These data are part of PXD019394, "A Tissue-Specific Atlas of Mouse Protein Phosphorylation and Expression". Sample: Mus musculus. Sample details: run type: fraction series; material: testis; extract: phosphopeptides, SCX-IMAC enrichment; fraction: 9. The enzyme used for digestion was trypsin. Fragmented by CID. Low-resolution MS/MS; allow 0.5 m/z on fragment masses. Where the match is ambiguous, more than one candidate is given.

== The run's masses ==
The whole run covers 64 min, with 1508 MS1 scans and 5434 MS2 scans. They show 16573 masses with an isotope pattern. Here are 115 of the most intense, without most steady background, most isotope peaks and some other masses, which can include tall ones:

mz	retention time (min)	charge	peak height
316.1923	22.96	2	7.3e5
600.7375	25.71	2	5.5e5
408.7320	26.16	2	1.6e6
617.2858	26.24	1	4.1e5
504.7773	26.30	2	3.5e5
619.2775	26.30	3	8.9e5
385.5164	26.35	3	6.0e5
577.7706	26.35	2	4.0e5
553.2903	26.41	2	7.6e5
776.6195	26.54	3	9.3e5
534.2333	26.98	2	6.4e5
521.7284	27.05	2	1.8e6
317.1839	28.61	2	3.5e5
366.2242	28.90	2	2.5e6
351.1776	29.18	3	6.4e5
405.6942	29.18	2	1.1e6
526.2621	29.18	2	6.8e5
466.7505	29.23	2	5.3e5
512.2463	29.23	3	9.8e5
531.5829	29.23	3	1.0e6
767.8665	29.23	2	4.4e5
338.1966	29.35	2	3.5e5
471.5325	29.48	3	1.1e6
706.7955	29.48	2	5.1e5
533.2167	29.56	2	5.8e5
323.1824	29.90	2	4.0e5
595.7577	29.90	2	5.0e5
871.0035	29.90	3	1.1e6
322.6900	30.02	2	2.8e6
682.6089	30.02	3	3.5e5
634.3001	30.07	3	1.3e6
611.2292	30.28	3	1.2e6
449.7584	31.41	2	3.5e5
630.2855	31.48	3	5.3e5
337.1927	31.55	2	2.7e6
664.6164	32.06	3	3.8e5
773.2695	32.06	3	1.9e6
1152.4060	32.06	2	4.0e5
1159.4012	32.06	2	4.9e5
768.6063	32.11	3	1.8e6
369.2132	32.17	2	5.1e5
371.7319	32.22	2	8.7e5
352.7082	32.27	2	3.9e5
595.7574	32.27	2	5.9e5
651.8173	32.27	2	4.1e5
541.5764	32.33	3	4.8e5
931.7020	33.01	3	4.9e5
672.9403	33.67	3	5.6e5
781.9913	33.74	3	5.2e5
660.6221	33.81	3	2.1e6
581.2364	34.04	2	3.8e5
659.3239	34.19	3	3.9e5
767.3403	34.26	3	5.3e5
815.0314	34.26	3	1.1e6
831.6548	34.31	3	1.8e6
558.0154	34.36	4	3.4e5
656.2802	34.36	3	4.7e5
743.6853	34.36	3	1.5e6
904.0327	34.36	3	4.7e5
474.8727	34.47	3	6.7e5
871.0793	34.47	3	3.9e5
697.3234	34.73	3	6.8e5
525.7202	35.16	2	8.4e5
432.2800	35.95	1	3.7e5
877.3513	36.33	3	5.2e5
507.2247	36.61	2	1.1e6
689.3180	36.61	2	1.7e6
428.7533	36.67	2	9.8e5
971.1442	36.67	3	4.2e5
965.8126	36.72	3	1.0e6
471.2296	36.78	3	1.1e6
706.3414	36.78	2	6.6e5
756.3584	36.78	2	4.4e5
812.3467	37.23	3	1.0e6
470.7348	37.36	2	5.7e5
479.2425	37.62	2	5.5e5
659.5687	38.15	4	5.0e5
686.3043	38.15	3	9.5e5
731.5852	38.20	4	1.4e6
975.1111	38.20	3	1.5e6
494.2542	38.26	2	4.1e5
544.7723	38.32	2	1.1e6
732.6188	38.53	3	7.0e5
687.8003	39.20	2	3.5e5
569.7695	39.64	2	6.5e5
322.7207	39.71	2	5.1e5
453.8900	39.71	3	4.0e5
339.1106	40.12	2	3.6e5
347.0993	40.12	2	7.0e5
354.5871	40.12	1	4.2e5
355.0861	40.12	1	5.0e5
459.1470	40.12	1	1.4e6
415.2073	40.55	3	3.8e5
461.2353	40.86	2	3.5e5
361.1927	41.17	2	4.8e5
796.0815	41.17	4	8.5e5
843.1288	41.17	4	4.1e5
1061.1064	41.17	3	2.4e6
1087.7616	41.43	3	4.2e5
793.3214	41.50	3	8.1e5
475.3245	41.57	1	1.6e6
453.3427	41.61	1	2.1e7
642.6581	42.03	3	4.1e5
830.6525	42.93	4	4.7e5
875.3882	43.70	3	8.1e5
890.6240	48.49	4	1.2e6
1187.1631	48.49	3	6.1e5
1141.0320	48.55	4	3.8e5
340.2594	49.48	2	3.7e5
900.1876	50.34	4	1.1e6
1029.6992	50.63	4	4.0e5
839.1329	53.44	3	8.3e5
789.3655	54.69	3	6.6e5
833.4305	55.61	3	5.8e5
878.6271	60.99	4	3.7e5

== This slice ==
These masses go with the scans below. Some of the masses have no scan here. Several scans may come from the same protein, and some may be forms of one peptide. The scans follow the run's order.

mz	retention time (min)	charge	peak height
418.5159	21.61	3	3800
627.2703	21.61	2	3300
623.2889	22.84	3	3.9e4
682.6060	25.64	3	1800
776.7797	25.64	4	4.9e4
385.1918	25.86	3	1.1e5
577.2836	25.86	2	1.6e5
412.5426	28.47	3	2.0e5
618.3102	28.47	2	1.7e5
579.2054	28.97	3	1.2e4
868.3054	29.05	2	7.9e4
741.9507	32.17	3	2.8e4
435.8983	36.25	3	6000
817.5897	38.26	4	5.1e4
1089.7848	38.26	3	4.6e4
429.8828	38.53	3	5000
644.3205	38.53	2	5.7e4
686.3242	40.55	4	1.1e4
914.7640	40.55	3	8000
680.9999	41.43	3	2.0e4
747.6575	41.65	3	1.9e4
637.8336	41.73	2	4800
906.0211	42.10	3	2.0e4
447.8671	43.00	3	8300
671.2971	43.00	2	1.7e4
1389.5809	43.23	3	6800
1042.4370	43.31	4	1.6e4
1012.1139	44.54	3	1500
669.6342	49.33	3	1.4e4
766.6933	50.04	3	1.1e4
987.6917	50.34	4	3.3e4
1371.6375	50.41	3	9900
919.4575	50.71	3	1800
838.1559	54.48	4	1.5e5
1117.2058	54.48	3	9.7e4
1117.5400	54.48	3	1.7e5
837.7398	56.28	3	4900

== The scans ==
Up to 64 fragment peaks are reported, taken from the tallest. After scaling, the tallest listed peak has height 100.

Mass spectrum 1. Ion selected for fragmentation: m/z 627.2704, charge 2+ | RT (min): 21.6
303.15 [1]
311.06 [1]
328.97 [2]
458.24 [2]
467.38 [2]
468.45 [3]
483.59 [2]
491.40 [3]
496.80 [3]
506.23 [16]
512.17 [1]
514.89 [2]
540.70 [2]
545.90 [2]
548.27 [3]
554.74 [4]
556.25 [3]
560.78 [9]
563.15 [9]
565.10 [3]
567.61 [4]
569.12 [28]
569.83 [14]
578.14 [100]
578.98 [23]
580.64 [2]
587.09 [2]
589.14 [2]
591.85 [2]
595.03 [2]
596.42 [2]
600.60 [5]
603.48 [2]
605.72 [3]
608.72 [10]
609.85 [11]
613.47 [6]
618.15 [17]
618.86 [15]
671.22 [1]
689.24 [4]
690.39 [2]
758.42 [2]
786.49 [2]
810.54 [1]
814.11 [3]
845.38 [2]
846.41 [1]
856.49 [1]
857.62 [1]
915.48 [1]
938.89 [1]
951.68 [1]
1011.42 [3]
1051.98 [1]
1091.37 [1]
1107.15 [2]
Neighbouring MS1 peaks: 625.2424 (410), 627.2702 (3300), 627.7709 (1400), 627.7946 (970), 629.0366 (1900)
Identified fragments:
mz,ion
491.40,y(4)
565.10,b(4)
578.14,precursor-H3PO4^2
618.15,precursor-H2O^2
689.24,y(6)
690.39,y(6)+i
758.42,y(7)-H3PO4
845.38,y(8)-H3PO4
846.41,y(8)-H3PO4+i
Candidates: {"[+42.0106]-MHSS[+79.9663]PTSTRK": "95%"}

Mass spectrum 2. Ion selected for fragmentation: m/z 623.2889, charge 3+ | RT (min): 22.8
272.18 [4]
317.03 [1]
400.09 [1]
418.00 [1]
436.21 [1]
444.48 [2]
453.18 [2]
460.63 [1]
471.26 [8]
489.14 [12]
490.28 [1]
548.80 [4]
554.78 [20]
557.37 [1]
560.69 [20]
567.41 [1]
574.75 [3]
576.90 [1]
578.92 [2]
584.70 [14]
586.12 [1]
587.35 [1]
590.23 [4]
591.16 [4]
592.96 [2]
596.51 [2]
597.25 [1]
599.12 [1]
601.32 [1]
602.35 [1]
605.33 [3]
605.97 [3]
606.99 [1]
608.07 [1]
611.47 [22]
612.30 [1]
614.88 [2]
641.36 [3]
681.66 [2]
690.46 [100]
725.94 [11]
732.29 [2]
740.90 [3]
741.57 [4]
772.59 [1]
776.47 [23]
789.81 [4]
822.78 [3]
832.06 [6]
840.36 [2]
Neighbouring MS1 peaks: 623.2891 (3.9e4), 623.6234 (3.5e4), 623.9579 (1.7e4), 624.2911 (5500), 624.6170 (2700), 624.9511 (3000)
Identified fragments:
mz,ion
272.18,y(2)
489.14,b(5)
490.28,b(5)+i
554.78,y(10)^2
560.69,y(16)^3
641.36,y(13)-H3PO4^2
690.46,y(13)^2
725.94,y(14)^2
776.47,y(15)^2
789.81,b(16)-H2O^2
840.36,y(16)^2
Candidates: {"STQTAPSSAPSTGQKS[+79.9663]PR": "90%"}

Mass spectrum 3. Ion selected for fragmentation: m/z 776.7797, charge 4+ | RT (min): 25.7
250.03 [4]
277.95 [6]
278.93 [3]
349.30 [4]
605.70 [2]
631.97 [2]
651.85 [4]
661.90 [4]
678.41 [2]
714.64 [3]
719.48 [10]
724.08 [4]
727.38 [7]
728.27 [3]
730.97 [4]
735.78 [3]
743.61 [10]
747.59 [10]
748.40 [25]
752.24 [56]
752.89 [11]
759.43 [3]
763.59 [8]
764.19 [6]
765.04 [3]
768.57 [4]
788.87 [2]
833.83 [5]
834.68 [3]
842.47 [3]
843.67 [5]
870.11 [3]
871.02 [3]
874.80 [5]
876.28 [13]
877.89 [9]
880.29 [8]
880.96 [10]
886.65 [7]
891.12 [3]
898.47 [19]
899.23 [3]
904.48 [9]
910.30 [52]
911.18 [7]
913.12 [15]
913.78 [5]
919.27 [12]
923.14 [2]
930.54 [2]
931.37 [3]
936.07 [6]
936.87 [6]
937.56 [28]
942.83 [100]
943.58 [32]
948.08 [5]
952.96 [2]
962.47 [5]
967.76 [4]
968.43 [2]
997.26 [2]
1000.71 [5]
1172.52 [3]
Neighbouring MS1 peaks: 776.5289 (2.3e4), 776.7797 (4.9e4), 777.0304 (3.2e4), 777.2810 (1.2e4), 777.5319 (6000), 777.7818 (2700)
Identified fragments:
mz,ion
250.03,a(2)
349.30,b(3)
605.70,b(10)-H3PO4^2
719.48,y(13)^2 or b(11)^2
752.24,precursor-H3PO4^4
842.47,b(14)-H3PO4^2
876.28,y(22)^3
880.29,b(7)-NH3
898.47,y(16)^2
910.30,y(24)-H3PO4^3
913.12,y(23)-H2O^3
919.27,y(23)^3
942.83,y(24)^3
1172.52,y(20)^2
Candidates: {"NYAES[+79.9663]DHS[+79.9663]EDEDNDNNSATTEESNKK with an M+1 precursor": "90%"}

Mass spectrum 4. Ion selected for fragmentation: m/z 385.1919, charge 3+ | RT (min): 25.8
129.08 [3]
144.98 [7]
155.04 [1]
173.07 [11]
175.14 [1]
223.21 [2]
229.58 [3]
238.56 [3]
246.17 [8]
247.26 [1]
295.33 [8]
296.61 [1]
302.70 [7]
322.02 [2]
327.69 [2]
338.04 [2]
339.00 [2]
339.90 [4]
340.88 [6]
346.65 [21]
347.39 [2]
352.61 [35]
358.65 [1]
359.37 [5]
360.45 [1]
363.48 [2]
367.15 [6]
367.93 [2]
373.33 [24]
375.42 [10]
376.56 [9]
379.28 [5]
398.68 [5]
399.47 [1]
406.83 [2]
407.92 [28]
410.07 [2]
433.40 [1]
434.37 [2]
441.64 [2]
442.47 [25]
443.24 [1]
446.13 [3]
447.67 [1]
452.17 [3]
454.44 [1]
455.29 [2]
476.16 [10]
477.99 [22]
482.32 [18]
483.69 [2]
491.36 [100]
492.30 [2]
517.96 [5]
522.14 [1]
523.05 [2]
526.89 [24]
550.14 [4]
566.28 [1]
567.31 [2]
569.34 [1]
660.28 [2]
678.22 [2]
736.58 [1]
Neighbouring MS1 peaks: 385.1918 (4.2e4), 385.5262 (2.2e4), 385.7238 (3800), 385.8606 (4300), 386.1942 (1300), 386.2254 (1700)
Identified fragments:
mz,ion
144.98,a(2)
173.07,b(2)
238.56,y(4)^2
246.17,y(2)
302.70,y(5)^2
352.61,precursor-H3PO4^3
359.37,y(6)^2
375.42,y(3)
379.28,precursor-H2O^3
407.92,y(7)^2
442.47,y(8)-H3PO4^2
452.17,b(5)-H3PO4
476.16,y(4)
477.99,y(9)-H3PO4^2
491.36,y(8)^2
526.89,y(9)^2
550.14,b(5)
678.22,b(6)
Candidates: {"TAS[+79.9663]PLKTEAR": "99%"}

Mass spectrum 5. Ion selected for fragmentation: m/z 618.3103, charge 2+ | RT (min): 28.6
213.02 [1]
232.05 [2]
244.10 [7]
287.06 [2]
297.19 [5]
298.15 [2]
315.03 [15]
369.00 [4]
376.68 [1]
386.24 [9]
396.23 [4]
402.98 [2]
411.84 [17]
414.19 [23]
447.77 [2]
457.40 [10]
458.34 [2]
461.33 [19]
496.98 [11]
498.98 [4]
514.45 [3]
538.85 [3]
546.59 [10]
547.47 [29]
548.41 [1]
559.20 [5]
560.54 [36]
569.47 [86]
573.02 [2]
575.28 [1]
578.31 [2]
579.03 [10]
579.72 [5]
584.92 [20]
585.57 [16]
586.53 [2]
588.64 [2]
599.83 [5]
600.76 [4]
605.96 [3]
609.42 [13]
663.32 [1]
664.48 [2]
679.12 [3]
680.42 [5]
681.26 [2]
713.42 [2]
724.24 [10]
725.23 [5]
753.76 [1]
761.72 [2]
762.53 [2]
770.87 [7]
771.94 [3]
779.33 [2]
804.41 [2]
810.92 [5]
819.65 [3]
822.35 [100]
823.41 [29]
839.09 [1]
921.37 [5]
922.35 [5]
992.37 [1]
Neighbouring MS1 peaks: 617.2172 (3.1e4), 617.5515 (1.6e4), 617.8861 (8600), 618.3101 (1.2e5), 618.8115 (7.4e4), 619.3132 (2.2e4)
Identified fragments:
mz,ion
232.05,y(2)
244.10,b(3)
297.19,b(4)-H2O
315.03,b(4)
386.24,a(5)
396.23,b(5)-H2O
411.84,y(7)^2
414.19,b(5)
447.77,y(9)-H3PO4^2
457.40,y(4)
458.34,y(4)+i
461.33,y(8)^2
496.98,y(9)^2
546.59,y(10)^2
569.47,precursor-H3PO4^2
609.42,precursor-H2O^2
724.24,y(7)-H3PO4
779.33,b(8)
822.35,y(7)
921.37,y(8)
Candidates: {"SGVAVPTS[+79.9663]PKGR": "98%"}

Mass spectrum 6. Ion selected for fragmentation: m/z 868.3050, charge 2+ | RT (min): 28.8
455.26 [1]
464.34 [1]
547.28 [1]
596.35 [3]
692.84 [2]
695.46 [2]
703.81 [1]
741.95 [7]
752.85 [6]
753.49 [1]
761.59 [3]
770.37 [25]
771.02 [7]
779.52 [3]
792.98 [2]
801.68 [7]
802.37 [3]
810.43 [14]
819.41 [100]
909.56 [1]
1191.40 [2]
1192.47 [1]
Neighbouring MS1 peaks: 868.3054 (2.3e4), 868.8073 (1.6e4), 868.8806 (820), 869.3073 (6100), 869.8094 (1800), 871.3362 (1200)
Identified fragments:
mz,ion
596.35,b(10)^2
692.84,y(11)-H3PO4^2
695.46,b(12)-H3PO4^2
741.95,y(11)^2
752.85,b(13)-H3PO4^2
819.41,precursor-H3PO4^2
909.56,b(8)
1191.40,b(10)
1192.47,b(10)+i
Candidates: {"GPVPMRRDS[+79.9663]DS[+79.9663]EDD": "90%"}

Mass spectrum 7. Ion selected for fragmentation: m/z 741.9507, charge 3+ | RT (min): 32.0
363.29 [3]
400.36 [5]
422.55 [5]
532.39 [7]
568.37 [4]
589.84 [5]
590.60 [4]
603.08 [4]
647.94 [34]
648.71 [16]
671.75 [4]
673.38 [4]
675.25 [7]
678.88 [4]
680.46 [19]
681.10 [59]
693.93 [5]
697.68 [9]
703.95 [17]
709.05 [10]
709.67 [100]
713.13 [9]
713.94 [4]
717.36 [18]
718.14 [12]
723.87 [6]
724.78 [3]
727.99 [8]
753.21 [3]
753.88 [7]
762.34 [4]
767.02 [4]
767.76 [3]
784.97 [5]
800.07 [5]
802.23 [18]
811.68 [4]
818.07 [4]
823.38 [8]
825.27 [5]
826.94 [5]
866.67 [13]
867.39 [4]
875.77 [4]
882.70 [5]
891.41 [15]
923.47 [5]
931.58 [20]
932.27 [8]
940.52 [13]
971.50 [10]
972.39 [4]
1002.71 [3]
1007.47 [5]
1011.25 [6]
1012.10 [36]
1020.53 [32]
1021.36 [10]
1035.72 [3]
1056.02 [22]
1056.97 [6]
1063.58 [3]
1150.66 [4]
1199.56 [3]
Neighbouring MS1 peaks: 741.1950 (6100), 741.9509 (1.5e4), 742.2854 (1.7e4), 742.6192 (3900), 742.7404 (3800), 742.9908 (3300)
Identified fragments:
mz,ion
589.84,y(11)^2
647.94,y(17)-H3PO4^3
697.68,b(12)-H3PO4^2 or y(13)-H3PO4^2
709.67,precursor-H3PO4^3
802.23,b(13)-H2O^2 or y(14)-H2O^2
826.94,y(15)-H3PO4^2
891.41,y(16)-H3PO4^2
931.58,y(16)-H2O^2
940.52,y(16)^2
971.50,y(17)-H3PO4^2
1020.53,y(17)^2
1056.02,y(18)^2
Candidates: {"IAC[+57.0215]EEEFS[+79.9663]DSDEEGEGGRK": "95%"}

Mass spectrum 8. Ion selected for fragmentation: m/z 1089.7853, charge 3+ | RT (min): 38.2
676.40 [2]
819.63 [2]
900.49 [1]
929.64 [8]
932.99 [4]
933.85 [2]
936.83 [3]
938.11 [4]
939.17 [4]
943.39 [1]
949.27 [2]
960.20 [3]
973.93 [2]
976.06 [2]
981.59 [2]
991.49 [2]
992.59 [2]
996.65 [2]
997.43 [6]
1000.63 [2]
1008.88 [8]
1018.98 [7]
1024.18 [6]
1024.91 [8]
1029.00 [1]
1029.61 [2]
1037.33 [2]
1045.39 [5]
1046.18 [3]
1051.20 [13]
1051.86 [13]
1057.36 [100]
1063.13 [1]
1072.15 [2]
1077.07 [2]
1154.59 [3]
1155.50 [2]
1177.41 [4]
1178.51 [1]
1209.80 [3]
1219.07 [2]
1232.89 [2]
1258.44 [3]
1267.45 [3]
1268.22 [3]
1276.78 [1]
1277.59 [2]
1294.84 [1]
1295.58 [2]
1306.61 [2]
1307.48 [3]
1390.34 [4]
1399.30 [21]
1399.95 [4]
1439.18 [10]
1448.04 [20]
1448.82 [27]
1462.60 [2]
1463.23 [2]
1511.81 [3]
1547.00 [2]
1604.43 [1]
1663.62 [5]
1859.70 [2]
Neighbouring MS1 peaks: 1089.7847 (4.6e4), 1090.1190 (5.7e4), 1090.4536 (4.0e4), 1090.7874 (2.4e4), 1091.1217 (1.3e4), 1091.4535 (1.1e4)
Identified fragments:
mz,ion
929.64,y(17)-H2O^2
981.59,b(16)^2
997.43,b(17)-H3PO4^2
1045.39,y(9)-H2O
1057.36,precursor-H3PO4^3
1077.07,y(19)-H2O^2
1154.59,y(20)^2
1177.41,y(11)
1178.51,y(11)+i
1267.45,y(22)^2
1306.61,y(12)
1399.30,y(25)-H3PO4^2 or y(24)^2
1439.18,y(25)-H2O^2
1448.04,y(25)^2
1511.81,b(26)^2
1663.62,y(15)
Candidates: {"LMKPPS[+79.9663]PEHQS[+79.9663]PDTQQEGGEEEEAMVAR": "95%"}

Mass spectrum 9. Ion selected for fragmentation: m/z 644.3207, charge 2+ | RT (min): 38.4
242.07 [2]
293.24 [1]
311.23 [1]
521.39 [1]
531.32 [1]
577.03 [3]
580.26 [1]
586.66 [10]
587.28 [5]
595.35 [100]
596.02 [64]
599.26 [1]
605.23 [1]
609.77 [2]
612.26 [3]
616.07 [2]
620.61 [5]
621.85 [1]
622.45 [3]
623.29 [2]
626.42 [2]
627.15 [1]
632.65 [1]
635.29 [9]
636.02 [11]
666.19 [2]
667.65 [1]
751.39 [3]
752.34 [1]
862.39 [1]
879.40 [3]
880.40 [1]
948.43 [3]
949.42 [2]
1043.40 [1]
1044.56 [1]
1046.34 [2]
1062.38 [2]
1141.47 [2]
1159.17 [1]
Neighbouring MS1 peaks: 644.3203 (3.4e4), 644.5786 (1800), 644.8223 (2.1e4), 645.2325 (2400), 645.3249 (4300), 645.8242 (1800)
Identified fragments:
mz,ion
311.23,b(3)-H3PO4
595.35,precursor-H3PO4^2
622.45,y(5)
635.29,precursor-H2O^2
636.02,precursor-NH3^2
666.19,b(5)
751.39,y(6)
752.34,y(6)+i
879.40,y(7)
880.40,y(7)+i
948.43,y(8)-H3PO4
949.42,y(8)-H3PO4+i
1043.40,b(9)-H3PO4
1046.34,y(8)
Candidates: {"KLS[+79.9663]QETFNIK": "99%"}

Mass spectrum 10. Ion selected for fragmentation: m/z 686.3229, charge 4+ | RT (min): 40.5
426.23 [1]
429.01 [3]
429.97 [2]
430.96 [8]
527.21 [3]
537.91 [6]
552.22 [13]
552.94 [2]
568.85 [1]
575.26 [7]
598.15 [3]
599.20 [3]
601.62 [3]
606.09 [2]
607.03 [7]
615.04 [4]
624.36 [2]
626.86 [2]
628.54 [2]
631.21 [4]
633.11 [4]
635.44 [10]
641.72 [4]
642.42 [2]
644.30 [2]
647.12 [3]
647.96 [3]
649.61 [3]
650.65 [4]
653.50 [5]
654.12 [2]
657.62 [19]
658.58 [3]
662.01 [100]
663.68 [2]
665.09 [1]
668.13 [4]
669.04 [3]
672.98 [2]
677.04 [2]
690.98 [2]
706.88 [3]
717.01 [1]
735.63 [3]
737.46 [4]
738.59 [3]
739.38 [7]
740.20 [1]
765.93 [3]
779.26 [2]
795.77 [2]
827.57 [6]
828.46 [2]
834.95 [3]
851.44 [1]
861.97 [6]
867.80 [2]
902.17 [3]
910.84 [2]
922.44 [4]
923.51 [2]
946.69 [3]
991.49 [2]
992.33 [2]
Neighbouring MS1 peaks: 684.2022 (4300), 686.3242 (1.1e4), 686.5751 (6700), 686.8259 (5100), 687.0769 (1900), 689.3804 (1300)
Identified fragments:
mz,ion
527.21,b(5)
552.22,y(16)^3
635.44,y(12)^2
662.01,precursor-H3PO4^4
922.44,b(9)
923.51,b(9)+i
Candidates: {"AADRLPNLAS[+79.9663]PSAEGPPRPS[+79.9663]PGTAPR": "85%", "AADRLPNLAS[+79.9663]PSAEGPPRPSPGT[+79.9663]APR": "5%", "AADRLPNLASPS[+79.9663]AEGPPRPS[+79.9663]PGTAPR": "5%"}

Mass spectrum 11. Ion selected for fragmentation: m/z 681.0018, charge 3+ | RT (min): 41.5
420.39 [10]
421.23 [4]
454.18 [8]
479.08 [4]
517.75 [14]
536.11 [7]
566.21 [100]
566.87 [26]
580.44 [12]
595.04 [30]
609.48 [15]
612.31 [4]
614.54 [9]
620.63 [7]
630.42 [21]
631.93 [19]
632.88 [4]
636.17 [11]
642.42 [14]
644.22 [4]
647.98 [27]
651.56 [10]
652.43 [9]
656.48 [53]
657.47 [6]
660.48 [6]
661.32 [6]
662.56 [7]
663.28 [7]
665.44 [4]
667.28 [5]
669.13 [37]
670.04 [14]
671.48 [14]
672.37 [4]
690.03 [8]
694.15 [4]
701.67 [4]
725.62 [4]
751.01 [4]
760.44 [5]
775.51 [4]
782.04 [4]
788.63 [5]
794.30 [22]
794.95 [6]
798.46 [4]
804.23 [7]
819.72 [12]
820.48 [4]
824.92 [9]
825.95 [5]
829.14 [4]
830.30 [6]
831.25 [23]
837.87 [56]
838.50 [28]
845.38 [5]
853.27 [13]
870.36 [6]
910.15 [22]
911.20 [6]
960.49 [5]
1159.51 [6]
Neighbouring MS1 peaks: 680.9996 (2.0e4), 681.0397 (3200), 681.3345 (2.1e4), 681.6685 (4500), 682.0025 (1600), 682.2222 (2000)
Identified fragments:
mz,ion
454.18,b(5)
517.75,y(9)^2 or y(10)-H3PO4^2
566.21,y(10)^2
595.04,y(11)^2
630.42,y(12)^2
636.17,b(14)-H3PO4^2 or b(7)-H2O
751.01,y(14)^2
794.30,y(15)^2
837.87,y(16)^2
853.27,b(9)
Candidates: {"[-17.0265]-QAALSSLQAGPPPS[+79.9663]PSTGRR": "50%", "[-17.0265]-QAALSSLQAGPPPSPS[+79.9663]TGRR": "30%", "[-17.0265]-QAALSSLQAGPPPSPST[+79.9663]GRR": "20%"}

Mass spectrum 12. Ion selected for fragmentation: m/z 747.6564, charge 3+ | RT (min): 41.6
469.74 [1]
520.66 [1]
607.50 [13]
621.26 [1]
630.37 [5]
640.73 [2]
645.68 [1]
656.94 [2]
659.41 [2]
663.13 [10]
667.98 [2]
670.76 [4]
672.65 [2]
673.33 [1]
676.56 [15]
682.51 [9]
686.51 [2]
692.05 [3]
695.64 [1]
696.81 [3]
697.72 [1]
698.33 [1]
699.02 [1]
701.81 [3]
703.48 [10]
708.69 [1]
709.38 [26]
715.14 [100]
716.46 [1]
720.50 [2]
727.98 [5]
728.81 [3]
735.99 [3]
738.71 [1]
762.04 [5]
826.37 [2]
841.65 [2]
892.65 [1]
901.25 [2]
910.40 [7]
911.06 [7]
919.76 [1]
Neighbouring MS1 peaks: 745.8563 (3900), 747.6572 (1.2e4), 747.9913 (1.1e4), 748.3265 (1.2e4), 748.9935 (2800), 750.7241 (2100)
Identified fragments:
mz,ion
607.50,y(16)^3
663.13,y(17)^3
715.14,precursor-H3PO4^3
762.04,y(13)^2
910.40,y(16)^2
Candidates: {"S[+79.9663]SS[+79.9663]PAELELKDDLQQAHGR": "55%", "SS[+79.9663]S[+79.9663]PAELELKDDLQQAHGR": "35%", "S[+79.9663]S[+79.9663]SPAELELKDDLQQAHGR": "10%"}

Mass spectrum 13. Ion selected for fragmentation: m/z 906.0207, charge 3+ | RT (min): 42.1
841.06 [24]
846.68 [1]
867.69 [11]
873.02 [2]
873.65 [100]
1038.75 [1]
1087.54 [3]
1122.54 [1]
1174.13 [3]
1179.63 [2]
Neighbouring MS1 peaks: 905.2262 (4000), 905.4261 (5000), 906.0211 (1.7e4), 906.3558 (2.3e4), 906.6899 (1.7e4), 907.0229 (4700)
Identified fragments:
mz,ion
841.06,b(8)
873.65,precursor-H3PO4^3
1087.54,b(18)^2
1174.13,y(21)-H3PO4^2
1179.63,b(20)-H3PO4^2
Candidates: {"RDS[+79.9663]C[+57.0215]GGGAFETQENWERLS[+79.9663]DGGK": "40%", "RDS[+79.9663]C[+57.0215]GGGAFET[+79.9663]QENWERLSDGGK": "10%", "RDSC[+57.0215]GGGAFET[+79.9663]QENWERLS[+79.9663]DGGK": "10%", "another sequence or form": "40%"}

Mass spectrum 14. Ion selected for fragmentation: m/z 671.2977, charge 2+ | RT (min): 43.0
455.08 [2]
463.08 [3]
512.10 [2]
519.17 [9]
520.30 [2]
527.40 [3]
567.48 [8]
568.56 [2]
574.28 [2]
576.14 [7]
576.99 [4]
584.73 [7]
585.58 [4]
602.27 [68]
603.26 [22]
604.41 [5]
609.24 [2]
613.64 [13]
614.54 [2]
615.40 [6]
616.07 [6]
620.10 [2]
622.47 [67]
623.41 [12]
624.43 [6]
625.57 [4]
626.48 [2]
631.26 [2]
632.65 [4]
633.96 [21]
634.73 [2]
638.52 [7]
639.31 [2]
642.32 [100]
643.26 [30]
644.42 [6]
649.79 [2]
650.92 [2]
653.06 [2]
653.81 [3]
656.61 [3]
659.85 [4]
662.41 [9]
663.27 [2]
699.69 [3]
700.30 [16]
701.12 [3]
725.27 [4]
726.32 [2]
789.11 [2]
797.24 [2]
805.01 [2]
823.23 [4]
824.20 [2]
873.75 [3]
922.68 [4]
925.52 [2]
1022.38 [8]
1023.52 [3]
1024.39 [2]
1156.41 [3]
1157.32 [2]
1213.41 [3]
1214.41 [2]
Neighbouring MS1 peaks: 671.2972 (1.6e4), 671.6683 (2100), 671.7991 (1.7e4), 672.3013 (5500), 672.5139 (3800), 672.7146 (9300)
Identified fragments:
mz,ion
519.17,b(4)
520.30,b(4)+i
602.27,b(5)-H3PO4
603.26,b(5)-H3PO4+i
622.47,precursor-H3PO4^2
633.96,b(10)^2
642.32,y(6)
643.26,y(6)+i
662.41,precursor-H2O^2
700.30,b(5)
701.12,b(5)+i
725.27,y(7)-H3PO4
823.23,y(7)
824.20,y(7)+i
1022.38,b(8)
1023.52,b(8)+i
1156.41,y(9)
1157.32,y(9)+i
1213.41,y(10)
1214.41,y(10)+i
Candidates: {"KGWFT[+79.9663]PPKEDG": "99%"}

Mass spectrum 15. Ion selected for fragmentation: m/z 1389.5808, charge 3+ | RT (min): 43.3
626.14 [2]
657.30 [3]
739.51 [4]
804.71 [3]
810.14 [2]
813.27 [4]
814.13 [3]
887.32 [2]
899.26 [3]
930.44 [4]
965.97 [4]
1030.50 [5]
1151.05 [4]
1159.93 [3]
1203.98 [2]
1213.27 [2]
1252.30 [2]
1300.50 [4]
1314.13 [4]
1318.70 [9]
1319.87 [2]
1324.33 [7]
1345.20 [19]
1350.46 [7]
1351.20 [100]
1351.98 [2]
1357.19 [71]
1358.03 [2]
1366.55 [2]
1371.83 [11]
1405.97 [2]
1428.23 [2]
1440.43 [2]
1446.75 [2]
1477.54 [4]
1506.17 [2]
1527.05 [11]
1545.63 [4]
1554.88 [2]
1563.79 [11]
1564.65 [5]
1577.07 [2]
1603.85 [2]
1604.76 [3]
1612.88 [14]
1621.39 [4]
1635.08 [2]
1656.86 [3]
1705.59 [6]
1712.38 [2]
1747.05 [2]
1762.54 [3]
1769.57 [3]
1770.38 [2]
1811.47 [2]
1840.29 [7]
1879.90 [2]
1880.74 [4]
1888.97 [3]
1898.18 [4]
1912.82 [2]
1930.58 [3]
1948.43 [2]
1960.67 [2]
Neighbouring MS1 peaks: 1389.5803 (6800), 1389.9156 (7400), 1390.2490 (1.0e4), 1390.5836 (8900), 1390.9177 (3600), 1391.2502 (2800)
Identified fragments:
mz,ion
739.51,b(7)-H2O
899.26,y(9)
930.44,y(17)^2
965.97,y(18)^2
1030.50,y(19)^2
1300.50,y(23)^2
1357.19,precursor-H3PO4^3
1428.23,b(26)^2
1477.54,y(27)-H3PO4^2
1527.05,y(27)^2
1563.79,y(29)-H3PO4^2
1612.88,y(29)^2
1621.39,y(30)-H3PO4^2
1656.86,y(31)-H3PO4^2
1705.59,y(31)^2
1762.54,y(32)^2
1840.29,b(34)^2
1880.74,b(18)-H3PO4
1960.67,b(18)-H2O
Candidates: {"ESQSVLIADGDGS[+79.9663]EVS[+79.9663]DEEEASFPSEERKPGAGEDTPR": "98%"}

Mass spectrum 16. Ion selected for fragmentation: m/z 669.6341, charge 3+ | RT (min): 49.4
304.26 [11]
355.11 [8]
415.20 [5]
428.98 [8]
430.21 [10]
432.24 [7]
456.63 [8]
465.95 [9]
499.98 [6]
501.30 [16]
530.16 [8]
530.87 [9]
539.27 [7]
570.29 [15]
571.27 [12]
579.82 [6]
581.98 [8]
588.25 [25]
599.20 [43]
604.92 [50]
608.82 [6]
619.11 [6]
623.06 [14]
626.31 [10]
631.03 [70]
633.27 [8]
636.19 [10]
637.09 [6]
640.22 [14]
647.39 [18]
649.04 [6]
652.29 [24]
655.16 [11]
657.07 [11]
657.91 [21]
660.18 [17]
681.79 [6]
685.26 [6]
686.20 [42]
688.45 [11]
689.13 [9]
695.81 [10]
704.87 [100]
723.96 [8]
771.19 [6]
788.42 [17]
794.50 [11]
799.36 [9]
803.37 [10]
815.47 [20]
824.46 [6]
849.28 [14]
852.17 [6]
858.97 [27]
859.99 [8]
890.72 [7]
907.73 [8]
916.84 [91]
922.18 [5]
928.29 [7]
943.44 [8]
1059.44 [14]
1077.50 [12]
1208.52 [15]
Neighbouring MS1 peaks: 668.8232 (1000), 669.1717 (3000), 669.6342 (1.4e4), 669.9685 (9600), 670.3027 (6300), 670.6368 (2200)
Identified fragments:
mz,ion
304.26,y(2)
415.20,y(3)-NH3
432.24,y(3)
465.95,b(9)-H2O^2 or y(7)^2
501.30,y(4)-H3PO4
530.16,y(8)^2
539.27,b(10)^2
579.82,y(9)^2
588.25,y(5)-H3PO4
599.20,y(4)
604.92,b(11)^2
633.27,b(6)
652.29,b(12)-H2O^2
686.20,y(5)
695.81,b(13)-H2O^2
704.87,b(13)^2
788.42,b(14)^2
799.36,y(6)
803.37,b(15)-H3PO4^2
849.28,b(8)
916.84,b(16)^2
1059.44,y(8) or b(10)-H2O
1077.50,b(10)
1208.52,b(11)
Candidates: {"HPEGIVSEVEMLSS[+79.9663]QER": "95%"}

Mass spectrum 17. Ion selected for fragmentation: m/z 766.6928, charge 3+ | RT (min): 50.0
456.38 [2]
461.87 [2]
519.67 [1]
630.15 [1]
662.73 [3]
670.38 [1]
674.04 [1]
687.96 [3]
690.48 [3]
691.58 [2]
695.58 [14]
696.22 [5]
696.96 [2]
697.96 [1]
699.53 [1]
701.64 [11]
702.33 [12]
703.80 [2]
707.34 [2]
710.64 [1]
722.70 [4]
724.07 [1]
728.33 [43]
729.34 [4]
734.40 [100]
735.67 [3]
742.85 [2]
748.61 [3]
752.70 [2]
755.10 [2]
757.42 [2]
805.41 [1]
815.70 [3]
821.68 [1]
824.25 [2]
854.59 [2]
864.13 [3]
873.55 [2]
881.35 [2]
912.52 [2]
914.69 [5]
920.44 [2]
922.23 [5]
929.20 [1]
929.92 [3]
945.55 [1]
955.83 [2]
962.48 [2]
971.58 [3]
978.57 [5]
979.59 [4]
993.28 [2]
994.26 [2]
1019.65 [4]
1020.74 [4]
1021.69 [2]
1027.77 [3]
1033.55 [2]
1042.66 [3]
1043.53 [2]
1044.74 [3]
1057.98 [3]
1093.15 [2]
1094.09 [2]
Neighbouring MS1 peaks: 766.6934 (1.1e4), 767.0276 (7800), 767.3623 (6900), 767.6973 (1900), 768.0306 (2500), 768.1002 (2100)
Identified fragments:
mz,ion
687.96,y(11)^2
690.48,b(13)-H3PO4^2
695.58,y(17)^3
734.40,precursor-H3PO4^3
755.10,b(14)-H3PO4^2
978.57,y(16)^2
1027.77,b(18)-H3PO4^2
1042.66,y(17)^2
Candidates: {"ITKLDVSS[+79.9663]VAS[+79.9663]DTERFELK": "70%", "ITKLDVS[+79.9663]SVAS[+79.9663]DTERFELK": "10%", "ITKLDVSS[+79.9663]VASDT[+79.9663]ERFELK": "5%", "ITKLDVS[+79.9663]S[+79.9663]VASDTERFELK": "5%"}

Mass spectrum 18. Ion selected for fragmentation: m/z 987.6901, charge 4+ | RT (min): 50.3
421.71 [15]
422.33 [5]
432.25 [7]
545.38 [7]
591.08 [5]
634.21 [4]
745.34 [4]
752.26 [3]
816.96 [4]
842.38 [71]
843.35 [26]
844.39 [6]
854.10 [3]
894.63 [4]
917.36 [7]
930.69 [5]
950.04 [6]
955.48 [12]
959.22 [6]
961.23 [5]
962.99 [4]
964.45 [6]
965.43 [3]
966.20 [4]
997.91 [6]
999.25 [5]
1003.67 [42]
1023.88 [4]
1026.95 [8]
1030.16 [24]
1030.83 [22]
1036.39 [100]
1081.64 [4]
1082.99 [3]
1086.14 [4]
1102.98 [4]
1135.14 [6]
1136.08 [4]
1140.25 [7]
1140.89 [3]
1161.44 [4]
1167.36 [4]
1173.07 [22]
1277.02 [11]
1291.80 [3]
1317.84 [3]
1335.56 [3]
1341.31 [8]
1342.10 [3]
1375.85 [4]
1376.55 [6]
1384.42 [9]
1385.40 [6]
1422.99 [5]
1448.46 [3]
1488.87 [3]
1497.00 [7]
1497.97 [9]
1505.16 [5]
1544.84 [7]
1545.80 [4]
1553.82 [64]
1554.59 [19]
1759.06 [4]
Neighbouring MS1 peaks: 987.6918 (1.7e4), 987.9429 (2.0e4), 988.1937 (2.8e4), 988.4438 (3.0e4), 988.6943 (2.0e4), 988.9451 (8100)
Identified fragments:
mz,ion
421.71,y(7)^2
432.25,y(3)
545.38,y(4)
745.34,y(6)
842.38,y(7)
843.35,y(7)+i
955.48,y(8)
1003.67,b(25)-H3PO4^3 or y(25)-H2O^3
1030.16,b(25)-H2O^3
1036.39,b(25)^3
1173.07,b(29)^3
1277.02,b(20)^2
1335.56,b(22)-H3PO4^2
1341.31,b(21)^2
1384.42,b(23)-H3PO4^2 or b(22)^2
1448.46,b(24)-H3PO4^2
1553.82,b(25)^2
Candidates: {"LKEIFQYTHQTLES[+79.9663]DS[+79.9663]EDEVQSPQIPAELPC[+57.0215]R": "25%", "LKEIFQYTHQT[+79.9663]LES[+79.9663]DSEDEVQSPQIPAELPC[+57.0215]R": "10%", "LKEIFQYTHQT[+79.9663]LESDS[+79.9663]EDEVQSPQIPAELPC[+57.0215]R": "10%", "LKEIFQYT[+79.9663]HQTLES[+79.9663]DSEDEVQSPQIPAELPC[+57.0215]R": "5%", "another sequence or form": "50%"}

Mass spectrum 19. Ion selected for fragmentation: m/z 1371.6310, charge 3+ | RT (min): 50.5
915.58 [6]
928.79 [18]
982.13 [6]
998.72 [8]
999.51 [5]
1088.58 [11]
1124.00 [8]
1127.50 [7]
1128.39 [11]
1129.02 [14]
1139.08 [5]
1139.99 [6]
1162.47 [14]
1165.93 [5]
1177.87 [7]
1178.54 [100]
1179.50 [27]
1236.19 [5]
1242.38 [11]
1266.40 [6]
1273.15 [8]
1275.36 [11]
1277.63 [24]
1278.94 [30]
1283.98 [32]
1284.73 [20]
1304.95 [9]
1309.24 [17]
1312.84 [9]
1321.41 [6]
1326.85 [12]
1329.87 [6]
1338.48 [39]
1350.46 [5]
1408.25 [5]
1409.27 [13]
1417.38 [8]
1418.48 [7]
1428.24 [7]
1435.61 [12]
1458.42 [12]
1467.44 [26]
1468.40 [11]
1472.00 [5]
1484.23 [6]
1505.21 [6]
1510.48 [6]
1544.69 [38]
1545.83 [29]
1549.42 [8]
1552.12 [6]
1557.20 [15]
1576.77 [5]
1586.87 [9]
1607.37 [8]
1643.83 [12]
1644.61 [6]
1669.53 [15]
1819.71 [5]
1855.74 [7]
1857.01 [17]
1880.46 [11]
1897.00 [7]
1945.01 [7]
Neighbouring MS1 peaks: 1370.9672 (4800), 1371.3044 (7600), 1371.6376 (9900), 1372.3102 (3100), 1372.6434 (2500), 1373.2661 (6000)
Identified fragments:
mz,ion
1127.50,b(11)
1129.02,b(22)^2
1165.93,y(21)^2
1178.54,y(10)
1179.50,y(10)+i
1242.38,b(12)
1277.63,y(11)
1284.73,b(25)^2
1309.24,y(37)^3
1409.27,b(28)-H2O^2
1435.61,y(27)^2
1467.44,b(29)^2
1484.23,y(28)-H2O^2
1544.69,y(14)
1545.83,y(14)+i
1643.83,y(15)
1669.53,b(17) or y(32)-H2O^2
1819.71,b(35)^2
Candidates: {"ADGKQEQAAVEDSGPGEIN[+0.9840]EDDPDVPAVVPLSEYDAVER with an M+1 precursor": "70%", "ADGKQEQAAVEDSGPGEINEDDPDVPAVVPLSEYDAVER with an M+2 precursor": "10%", "another sequence or form": "20%"}

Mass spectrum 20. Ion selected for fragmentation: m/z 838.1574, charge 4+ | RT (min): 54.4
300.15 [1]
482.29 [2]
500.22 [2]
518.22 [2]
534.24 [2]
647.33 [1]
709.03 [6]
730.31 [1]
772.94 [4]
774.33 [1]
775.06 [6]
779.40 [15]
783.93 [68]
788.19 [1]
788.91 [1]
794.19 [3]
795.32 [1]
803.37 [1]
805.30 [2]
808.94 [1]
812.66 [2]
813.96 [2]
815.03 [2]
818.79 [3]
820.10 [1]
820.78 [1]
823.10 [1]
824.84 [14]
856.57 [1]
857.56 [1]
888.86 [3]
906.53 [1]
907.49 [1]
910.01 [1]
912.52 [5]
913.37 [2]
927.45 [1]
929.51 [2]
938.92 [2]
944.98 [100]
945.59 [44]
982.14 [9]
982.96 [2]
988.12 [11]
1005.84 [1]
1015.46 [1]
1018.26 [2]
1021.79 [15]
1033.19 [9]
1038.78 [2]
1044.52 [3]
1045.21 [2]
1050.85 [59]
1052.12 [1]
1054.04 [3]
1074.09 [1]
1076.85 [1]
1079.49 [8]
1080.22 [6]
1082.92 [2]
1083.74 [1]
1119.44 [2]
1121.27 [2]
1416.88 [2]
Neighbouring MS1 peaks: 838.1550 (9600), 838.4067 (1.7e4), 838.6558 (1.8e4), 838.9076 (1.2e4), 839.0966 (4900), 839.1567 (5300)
Identified fragments:
mz,ion
500.22,b(5)-H2O
518.22,b(5)
794.19,y(6)
795.32,y(6)+i
818.79,b(16)^2
888.86,y(23)^3
944.98,y(25)^3
945.59,b(19)-H3PO4^2
982.14,y(26)-H2O^3 or y(26)-NH3^3
988.12,y(26)^3
1021.79,y(27)^3
1050.85,b(20)^2 or y(28)^3
1416.88,y(25)^2
Candidates: {"LSSTEPAGSTESEMTKSS[+79.9663]PLKITLFLEEEK": "85%", "LSSTEPAGSTESEMTKS[+79.9663]SPLKITLFLEEEK": "10%"}

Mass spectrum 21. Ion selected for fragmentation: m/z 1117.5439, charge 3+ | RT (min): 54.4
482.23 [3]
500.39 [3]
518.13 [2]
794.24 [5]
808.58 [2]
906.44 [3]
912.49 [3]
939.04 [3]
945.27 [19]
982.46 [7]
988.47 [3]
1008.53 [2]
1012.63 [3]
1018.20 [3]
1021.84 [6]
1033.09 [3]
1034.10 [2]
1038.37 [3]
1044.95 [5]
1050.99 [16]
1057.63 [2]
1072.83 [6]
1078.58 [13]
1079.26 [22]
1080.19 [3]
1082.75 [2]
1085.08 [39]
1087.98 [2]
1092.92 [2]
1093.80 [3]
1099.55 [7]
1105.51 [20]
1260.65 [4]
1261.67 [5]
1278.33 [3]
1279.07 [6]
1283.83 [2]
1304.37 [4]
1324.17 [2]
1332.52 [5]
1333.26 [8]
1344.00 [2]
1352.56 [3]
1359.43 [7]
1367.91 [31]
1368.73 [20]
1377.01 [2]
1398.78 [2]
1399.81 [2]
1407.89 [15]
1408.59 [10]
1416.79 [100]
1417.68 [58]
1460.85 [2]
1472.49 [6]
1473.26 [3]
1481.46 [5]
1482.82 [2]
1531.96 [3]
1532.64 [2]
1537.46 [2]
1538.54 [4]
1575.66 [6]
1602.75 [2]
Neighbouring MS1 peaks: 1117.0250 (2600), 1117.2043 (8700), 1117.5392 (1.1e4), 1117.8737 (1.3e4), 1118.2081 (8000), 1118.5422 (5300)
Identified fragments:
mz,ion
518.13,b(5)
945.27,b(19)-H3PO4^2 or y(25)^3
1008.53,y(8)
1050.99,b(20)^2
1260.65,y(21)^2
1283.83,y(23)-H3PO4^2
1304.37,y(22)^2
1367.91,y(25)-H3PO4^2 or y(24)^2
1407.89,y(25)-H2O^2 or b(14)
1408.59,b(26)^2
1416.79,y(25)^2
1481.46,y(26)^2
1531.96,y(27)^2
Candidates: {"LSSTEPAGSTESEMTKSS[+79.9663]PLKITLFLEEEK with an M+1 precursor": "65%", "LSSTEPAGSTESEMTKS[+79.9663]SPLKITLFLEEEK with an M+1 precursor": "20%", "another sequence or form": "15%"}

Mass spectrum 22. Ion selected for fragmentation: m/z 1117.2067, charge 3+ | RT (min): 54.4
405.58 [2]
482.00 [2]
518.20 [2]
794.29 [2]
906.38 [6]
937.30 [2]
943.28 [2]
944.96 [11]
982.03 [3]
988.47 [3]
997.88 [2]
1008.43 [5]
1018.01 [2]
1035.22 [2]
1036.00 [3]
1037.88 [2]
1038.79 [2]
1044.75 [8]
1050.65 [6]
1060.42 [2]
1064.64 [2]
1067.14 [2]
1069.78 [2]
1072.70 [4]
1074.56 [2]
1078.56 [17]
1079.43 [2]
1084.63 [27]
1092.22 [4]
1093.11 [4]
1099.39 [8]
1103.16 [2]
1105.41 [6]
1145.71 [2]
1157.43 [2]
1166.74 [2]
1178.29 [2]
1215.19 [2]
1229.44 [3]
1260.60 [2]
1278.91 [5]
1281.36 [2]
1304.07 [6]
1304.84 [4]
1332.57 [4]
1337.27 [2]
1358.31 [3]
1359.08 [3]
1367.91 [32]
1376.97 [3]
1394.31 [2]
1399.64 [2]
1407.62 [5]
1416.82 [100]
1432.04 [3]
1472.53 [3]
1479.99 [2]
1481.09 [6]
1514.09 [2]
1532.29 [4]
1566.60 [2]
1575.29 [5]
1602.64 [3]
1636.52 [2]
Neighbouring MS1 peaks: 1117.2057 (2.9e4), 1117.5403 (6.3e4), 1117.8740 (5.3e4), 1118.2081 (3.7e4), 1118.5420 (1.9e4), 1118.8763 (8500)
Same neutral mass as scan 20, in a different charge state and at about the same time. Shared peaks include that scan's b(5), y(6), y(25)^2 and y(25)^3.
Identified fragments:
mz,ion
518.20,b(5)
794.29,y(6)
944.96,y(25)^3
1008.43,y(8)
1037.88,y(17)^2
1060.42,b(11)
1084.63,precursor-H3PO4^3
1278.91,b(24)^2
1304.07,y(22)^2
1332.57,y(23)^2
1367.91,y(25)-H3PO4^2 or y(24)^2
1407.62,b(14)
1416.82,y(25)^2
1575.29,y(28)^2
Candidates: {"LSSTEPAGSTESEMTKSS[+79.9663]PLKITLFLEEEK": "65%", "LSSTEPAGSTESEMTKS[+79.9663]SPLKITLFLEEEK": "20%", "LSSTEPAGSTESEMT[+79.9663]KSSPLKITLFLEEEK": "5%"}

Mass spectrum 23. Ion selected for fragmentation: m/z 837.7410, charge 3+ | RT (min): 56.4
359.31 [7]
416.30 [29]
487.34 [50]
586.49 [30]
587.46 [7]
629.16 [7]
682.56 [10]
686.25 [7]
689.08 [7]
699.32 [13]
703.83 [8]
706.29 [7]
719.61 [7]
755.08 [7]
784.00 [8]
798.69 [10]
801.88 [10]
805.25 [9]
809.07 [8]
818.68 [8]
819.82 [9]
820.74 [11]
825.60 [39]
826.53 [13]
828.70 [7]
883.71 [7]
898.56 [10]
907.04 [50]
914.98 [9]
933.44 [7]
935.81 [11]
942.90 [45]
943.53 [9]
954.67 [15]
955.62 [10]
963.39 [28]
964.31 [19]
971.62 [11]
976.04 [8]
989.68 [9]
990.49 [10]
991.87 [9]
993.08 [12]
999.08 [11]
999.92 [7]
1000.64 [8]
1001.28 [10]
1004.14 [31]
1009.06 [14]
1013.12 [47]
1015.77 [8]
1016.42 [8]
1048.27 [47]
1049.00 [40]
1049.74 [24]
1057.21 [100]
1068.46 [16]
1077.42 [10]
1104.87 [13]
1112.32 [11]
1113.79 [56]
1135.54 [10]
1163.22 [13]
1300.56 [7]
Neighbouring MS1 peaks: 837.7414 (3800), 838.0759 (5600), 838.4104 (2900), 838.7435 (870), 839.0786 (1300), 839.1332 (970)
Identified fragments:
mz,ion
359.31,y(3)
416.30,y(4)
487.34,y(5)
586.49,y(6)
587.46,y(6)+i
689.08,y(12)^2
699.32,b(7)
825.60,y(15)^2
828.70,y(8)
907.04,b(16)^2 or y(16)^2
942.90,y(17)^2
943.53,y(9)
954.67,b(17)-H2O^2
963.39,b(17)^2
1004.14,b(18)-H2O^2
1013.12,b(18)^2
1048.27,b(19)^2 or y(19)-H2O^2
1057.21,y(19)^2
1077.42,b(20)^2
1113.79,y(20)^2
1135.54,b(11)
1163.22,y(21)^2
Candidates: {"ADVLNDAYDSANRYDELVAGALR": "99%"}

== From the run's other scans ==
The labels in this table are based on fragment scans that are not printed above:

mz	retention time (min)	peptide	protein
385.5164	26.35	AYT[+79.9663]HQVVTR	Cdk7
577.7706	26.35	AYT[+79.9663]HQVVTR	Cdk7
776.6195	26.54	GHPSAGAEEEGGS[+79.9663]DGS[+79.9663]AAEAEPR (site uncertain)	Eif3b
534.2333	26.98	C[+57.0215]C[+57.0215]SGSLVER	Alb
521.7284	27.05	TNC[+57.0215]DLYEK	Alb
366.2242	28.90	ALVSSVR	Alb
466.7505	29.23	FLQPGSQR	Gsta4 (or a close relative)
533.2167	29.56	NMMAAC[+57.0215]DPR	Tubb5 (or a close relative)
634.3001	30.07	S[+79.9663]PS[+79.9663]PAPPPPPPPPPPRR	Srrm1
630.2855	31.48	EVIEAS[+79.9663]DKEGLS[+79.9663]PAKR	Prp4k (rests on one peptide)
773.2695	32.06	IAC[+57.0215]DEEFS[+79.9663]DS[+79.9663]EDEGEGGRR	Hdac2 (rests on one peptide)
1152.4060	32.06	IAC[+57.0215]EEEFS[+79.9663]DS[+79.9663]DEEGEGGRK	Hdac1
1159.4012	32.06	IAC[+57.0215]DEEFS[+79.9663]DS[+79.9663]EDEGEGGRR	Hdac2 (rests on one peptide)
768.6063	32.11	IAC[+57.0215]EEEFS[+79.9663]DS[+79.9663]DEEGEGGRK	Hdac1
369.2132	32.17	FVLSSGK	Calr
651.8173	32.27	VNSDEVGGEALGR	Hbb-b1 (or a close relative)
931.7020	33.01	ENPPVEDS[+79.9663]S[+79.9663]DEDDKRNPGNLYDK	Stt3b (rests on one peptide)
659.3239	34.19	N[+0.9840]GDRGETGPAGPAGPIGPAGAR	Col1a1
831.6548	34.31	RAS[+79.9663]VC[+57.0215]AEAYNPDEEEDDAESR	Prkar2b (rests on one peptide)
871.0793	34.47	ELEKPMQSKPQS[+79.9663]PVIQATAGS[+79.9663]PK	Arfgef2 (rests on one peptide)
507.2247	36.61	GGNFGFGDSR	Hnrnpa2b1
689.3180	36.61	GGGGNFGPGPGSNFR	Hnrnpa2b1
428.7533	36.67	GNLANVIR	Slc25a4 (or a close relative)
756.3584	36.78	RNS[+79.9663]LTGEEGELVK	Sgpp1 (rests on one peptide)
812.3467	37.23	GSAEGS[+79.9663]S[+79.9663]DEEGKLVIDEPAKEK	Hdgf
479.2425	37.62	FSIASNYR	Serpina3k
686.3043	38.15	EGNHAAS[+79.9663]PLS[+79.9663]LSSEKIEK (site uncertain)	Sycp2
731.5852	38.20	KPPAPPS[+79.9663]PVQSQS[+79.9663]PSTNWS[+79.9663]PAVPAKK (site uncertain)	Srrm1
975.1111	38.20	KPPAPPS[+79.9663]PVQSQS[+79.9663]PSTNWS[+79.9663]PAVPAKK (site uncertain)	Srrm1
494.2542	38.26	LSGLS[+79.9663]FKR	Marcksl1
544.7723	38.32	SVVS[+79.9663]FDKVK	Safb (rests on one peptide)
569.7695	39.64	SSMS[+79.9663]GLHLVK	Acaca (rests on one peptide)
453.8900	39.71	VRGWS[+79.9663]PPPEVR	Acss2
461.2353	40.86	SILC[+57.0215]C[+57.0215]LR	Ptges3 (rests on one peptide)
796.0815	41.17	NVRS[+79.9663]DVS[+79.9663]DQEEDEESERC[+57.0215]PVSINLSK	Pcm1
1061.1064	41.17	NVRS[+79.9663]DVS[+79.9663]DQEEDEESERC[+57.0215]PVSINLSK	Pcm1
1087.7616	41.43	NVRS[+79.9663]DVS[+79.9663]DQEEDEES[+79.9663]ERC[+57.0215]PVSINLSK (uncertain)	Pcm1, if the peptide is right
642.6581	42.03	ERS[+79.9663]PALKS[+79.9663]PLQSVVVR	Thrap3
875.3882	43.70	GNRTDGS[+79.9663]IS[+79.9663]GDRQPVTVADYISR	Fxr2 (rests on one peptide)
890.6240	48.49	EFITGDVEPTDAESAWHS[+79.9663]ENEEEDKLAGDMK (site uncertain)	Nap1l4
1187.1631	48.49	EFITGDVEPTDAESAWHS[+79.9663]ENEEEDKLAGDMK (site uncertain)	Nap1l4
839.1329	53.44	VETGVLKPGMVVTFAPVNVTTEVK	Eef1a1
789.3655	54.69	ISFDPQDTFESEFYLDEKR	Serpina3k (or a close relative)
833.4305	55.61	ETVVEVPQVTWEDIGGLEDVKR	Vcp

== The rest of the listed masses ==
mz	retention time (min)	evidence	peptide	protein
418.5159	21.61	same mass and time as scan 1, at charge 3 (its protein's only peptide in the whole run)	[+42.0106]-MHSS[+79.9663]PTSTRK	Dnai4 (rests on one peptide)
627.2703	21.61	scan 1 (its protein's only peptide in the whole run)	[+42.0106]-MHSS[+79.9663]PTSTRK	Dnai4 (rests on one peptide)
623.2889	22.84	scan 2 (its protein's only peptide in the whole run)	STQTAPSSAPSTGQKS[+79.9663]PR	Nup214 (rests on one peptide)
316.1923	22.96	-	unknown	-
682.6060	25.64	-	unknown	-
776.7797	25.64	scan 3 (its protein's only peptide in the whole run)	NYAES[+79.9663]DHS[+79.9663]EDEDNDNNSATTEESNKK with an M+1 precursor	Rere (rests on one peptide)
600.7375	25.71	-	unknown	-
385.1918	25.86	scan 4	TAS[+79.9663]PLKTEAR	Anln
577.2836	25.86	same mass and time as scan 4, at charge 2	TAS[+79.9663]PLKTEAR	Anln
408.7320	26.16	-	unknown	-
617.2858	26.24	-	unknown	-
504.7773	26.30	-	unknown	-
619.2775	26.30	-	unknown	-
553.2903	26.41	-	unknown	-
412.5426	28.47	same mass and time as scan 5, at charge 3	SGVAVPTS[+79.9663]PKGR	Pdcd4
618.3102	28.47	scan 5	SGVAVPTS[+79.9663]PKGR	Pdcd4
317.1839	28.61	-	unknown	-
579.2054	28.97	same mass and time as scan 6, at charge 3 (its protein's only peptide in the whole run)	GPVPMRRDS[+79.9663]DS[+79.9663]EDD	Pdcl3 (rests on one peptide)
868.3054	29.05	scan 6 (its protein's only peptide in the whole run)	GPVPMRRDS[+79.9663]DS[+79.9663]EDD	Pdcl3 (rests on one peptide)
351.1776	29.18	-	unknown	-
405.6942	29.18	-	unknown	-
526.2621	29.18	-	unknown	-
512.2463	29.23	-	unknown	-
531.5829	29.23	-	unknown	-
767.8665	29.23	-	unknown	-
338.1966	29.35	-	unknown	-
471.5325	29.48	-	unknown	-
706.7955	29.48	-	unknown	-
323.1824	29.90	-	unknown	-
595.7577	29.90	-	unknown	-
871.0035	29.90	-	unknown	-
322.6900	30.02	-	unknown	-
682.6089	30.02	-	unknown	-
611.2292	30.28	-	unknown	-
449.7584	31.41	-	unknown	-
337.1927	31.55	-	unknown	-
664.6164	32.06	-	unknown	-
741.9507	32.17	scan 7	IAC[+57.0215]EEEFS[+79.9663]DSDEEGEGGRK	Hdac1
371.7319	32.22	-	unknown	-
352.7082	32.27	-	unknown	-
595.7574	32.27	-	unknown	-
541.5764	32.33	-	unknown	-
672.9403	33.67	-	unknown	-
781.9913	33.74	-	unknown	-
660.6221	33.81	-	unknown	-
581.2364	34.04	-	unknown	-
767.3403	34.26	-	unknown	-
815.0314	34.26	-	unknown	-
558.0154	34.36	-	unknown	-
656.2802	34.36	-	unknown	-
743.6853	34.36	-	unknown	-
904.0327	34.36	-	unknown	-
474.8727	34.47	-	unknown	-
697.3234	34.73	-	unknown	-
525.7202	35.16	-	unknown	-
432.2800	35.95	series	probably a PEG-type polymer or detergent, in a series with steps of C2H4O	-
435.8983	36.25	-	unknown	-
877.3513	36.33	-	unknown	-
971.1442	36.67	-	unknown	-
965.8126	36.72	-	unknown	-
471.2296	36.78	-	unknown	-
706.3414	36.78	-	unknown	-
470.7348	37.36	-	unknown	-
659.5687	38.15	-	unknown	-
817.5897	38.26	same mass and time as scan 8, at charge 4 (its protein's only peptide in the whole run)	LMKPPS[+79.9663]PEHQS[+79.9663]PDTQQEGGEEEEAMVAR	Morc2a (rests on one peptide)
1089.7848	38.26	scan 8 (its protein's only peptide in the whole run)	LMKPPS[+79.9663]PEHQS[+79.9663]PDTQQEGGEEEEAMVAR	Morc2a (rests on one peptide)
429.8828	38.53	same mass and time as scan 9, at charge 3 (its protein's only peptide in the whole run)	KLS[+79.9663]QETFNIK	Nbn (rests on one peptide)
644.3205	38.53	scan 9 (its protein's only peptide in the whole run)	KLS[+79.9663]QETFNIK	Nbn (rests on one peptide)
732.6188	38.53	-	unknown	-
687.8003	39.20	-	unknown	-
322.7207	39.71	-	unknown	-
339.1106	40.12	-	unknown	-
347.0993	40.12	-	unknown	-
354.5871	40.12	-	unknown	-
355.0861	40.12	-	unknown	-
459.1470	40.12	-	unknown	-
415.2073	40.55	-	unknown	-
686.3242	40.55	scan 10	AADRLPNLAS[+79.9663]PSAEGPPRPS[+79.9663]PGTAPR (site uncertain)	Tom1
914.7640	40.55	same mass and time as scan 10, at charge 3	AADRLPNLAS[+79.9663]PSAEGPPRPS[+79.9663]PGTAPR (site uncertain)	Tom1
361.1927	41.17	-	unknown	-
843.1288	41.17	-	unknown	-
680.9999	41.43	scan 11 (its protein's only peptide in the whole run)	[-17.0265]-QAALSSLQAGPPPS[+79.9663]PSTGRR (site uncertain)	Exoc3l1 (rests on one peptide)
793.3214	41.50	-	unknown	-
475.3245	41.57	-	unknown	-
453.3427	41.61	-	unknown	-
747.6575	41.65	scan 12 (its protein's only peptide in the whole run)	S[+79.9663]SS[+79.9663]PAELELKDDLQQAHGR (site uncertain)	Ralgapa2 (rests on one peptide)
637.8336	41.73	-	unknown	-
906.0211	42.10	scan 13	RDS[+79.9663]C[+57.0215]GGGAFETQENWERLS[+79.9663]DGGK (only a guess)	Scap, if the peptide is right
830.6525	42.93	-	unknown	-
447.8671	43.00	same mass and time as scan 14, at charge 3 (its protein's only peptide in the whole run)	KGWFT[+79.9663]PPKEDG	Expressed sequence AA414768 (A0ABJ3HP67) (rests on one peptide)
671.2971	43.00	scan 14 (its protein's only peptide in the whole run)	KGWFT[+79.9663]PPKEDG	Expressed sequence AA414768 (A0ABJ3HP67) (rests on one peptide)
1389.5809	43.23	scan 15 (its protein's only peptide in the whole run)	ESQSVLIADGDGS[+79.9663]EVS[+79.9663]DEEEASFPSEERKPGAGEDTPR	Gak (rests on one peptide)
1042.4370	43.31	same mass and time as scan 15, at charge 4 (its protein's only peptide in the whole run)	ESQSVLIADGDGS[+79.9663]EVS[+79.9663]DEEEASFPSEERKPGAGEDTPR	Gak (rests on one peptide)
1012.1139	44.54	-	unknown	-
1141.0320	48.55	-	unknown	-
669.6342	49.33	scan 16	HPEGIVSEVEMLSS[+79.9663]QER	Akap12
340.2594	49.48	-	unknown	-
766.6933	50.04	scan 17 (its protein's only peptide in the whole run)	ITKLDVSS[+79.9663]VAS[+79.9663]DTERFELK (site uncertain)	Lrba (rests on one peptide)
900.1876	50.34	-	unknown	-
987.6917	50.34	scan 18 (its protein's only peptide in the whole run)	LKEIFQYTHQTLES[+79.9663]DS[+79.9663]EDEVQSPQIPAELPC[+57.0215]R (only a guess)	Slx4, if the peptide is right (rests on one peptide)
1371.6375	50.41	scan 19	ADGKQEQAAVEDSGPGEIN[+0.9840]EDDPDVPAVVPLSEYDAVER with an M+1 precursor (uncertain)	Akap12, if the peptide is right
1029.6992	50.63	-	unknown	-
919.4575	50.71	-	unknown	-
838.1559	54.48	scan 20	LSSTEPAGSTESEMTKSS[+79.9663]PLKITLFLEEEK (site uncertain)	Anln
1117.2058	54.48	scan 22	LSSTEPAGSTESEMTKSS[+79.9663]PLKITLFLEEEK (site uncertain)	Anln
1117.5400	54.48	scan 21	LSSTEPAGSTESEMTKSS[+79.9663]PLKITLFLEEEK with an M+1 precursor (site uncertain)	Anln
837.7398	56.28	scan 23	ADVLNDAYDSANRYDELVAGALR	Syne2
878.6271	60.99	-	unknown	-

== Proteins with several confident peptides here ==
- Scans 4, 20, 21 and 22: 2 peptides of Anillin (Anln, Q8K298). These scans cover residues 316-325 and 496-525 of its 1121 residues.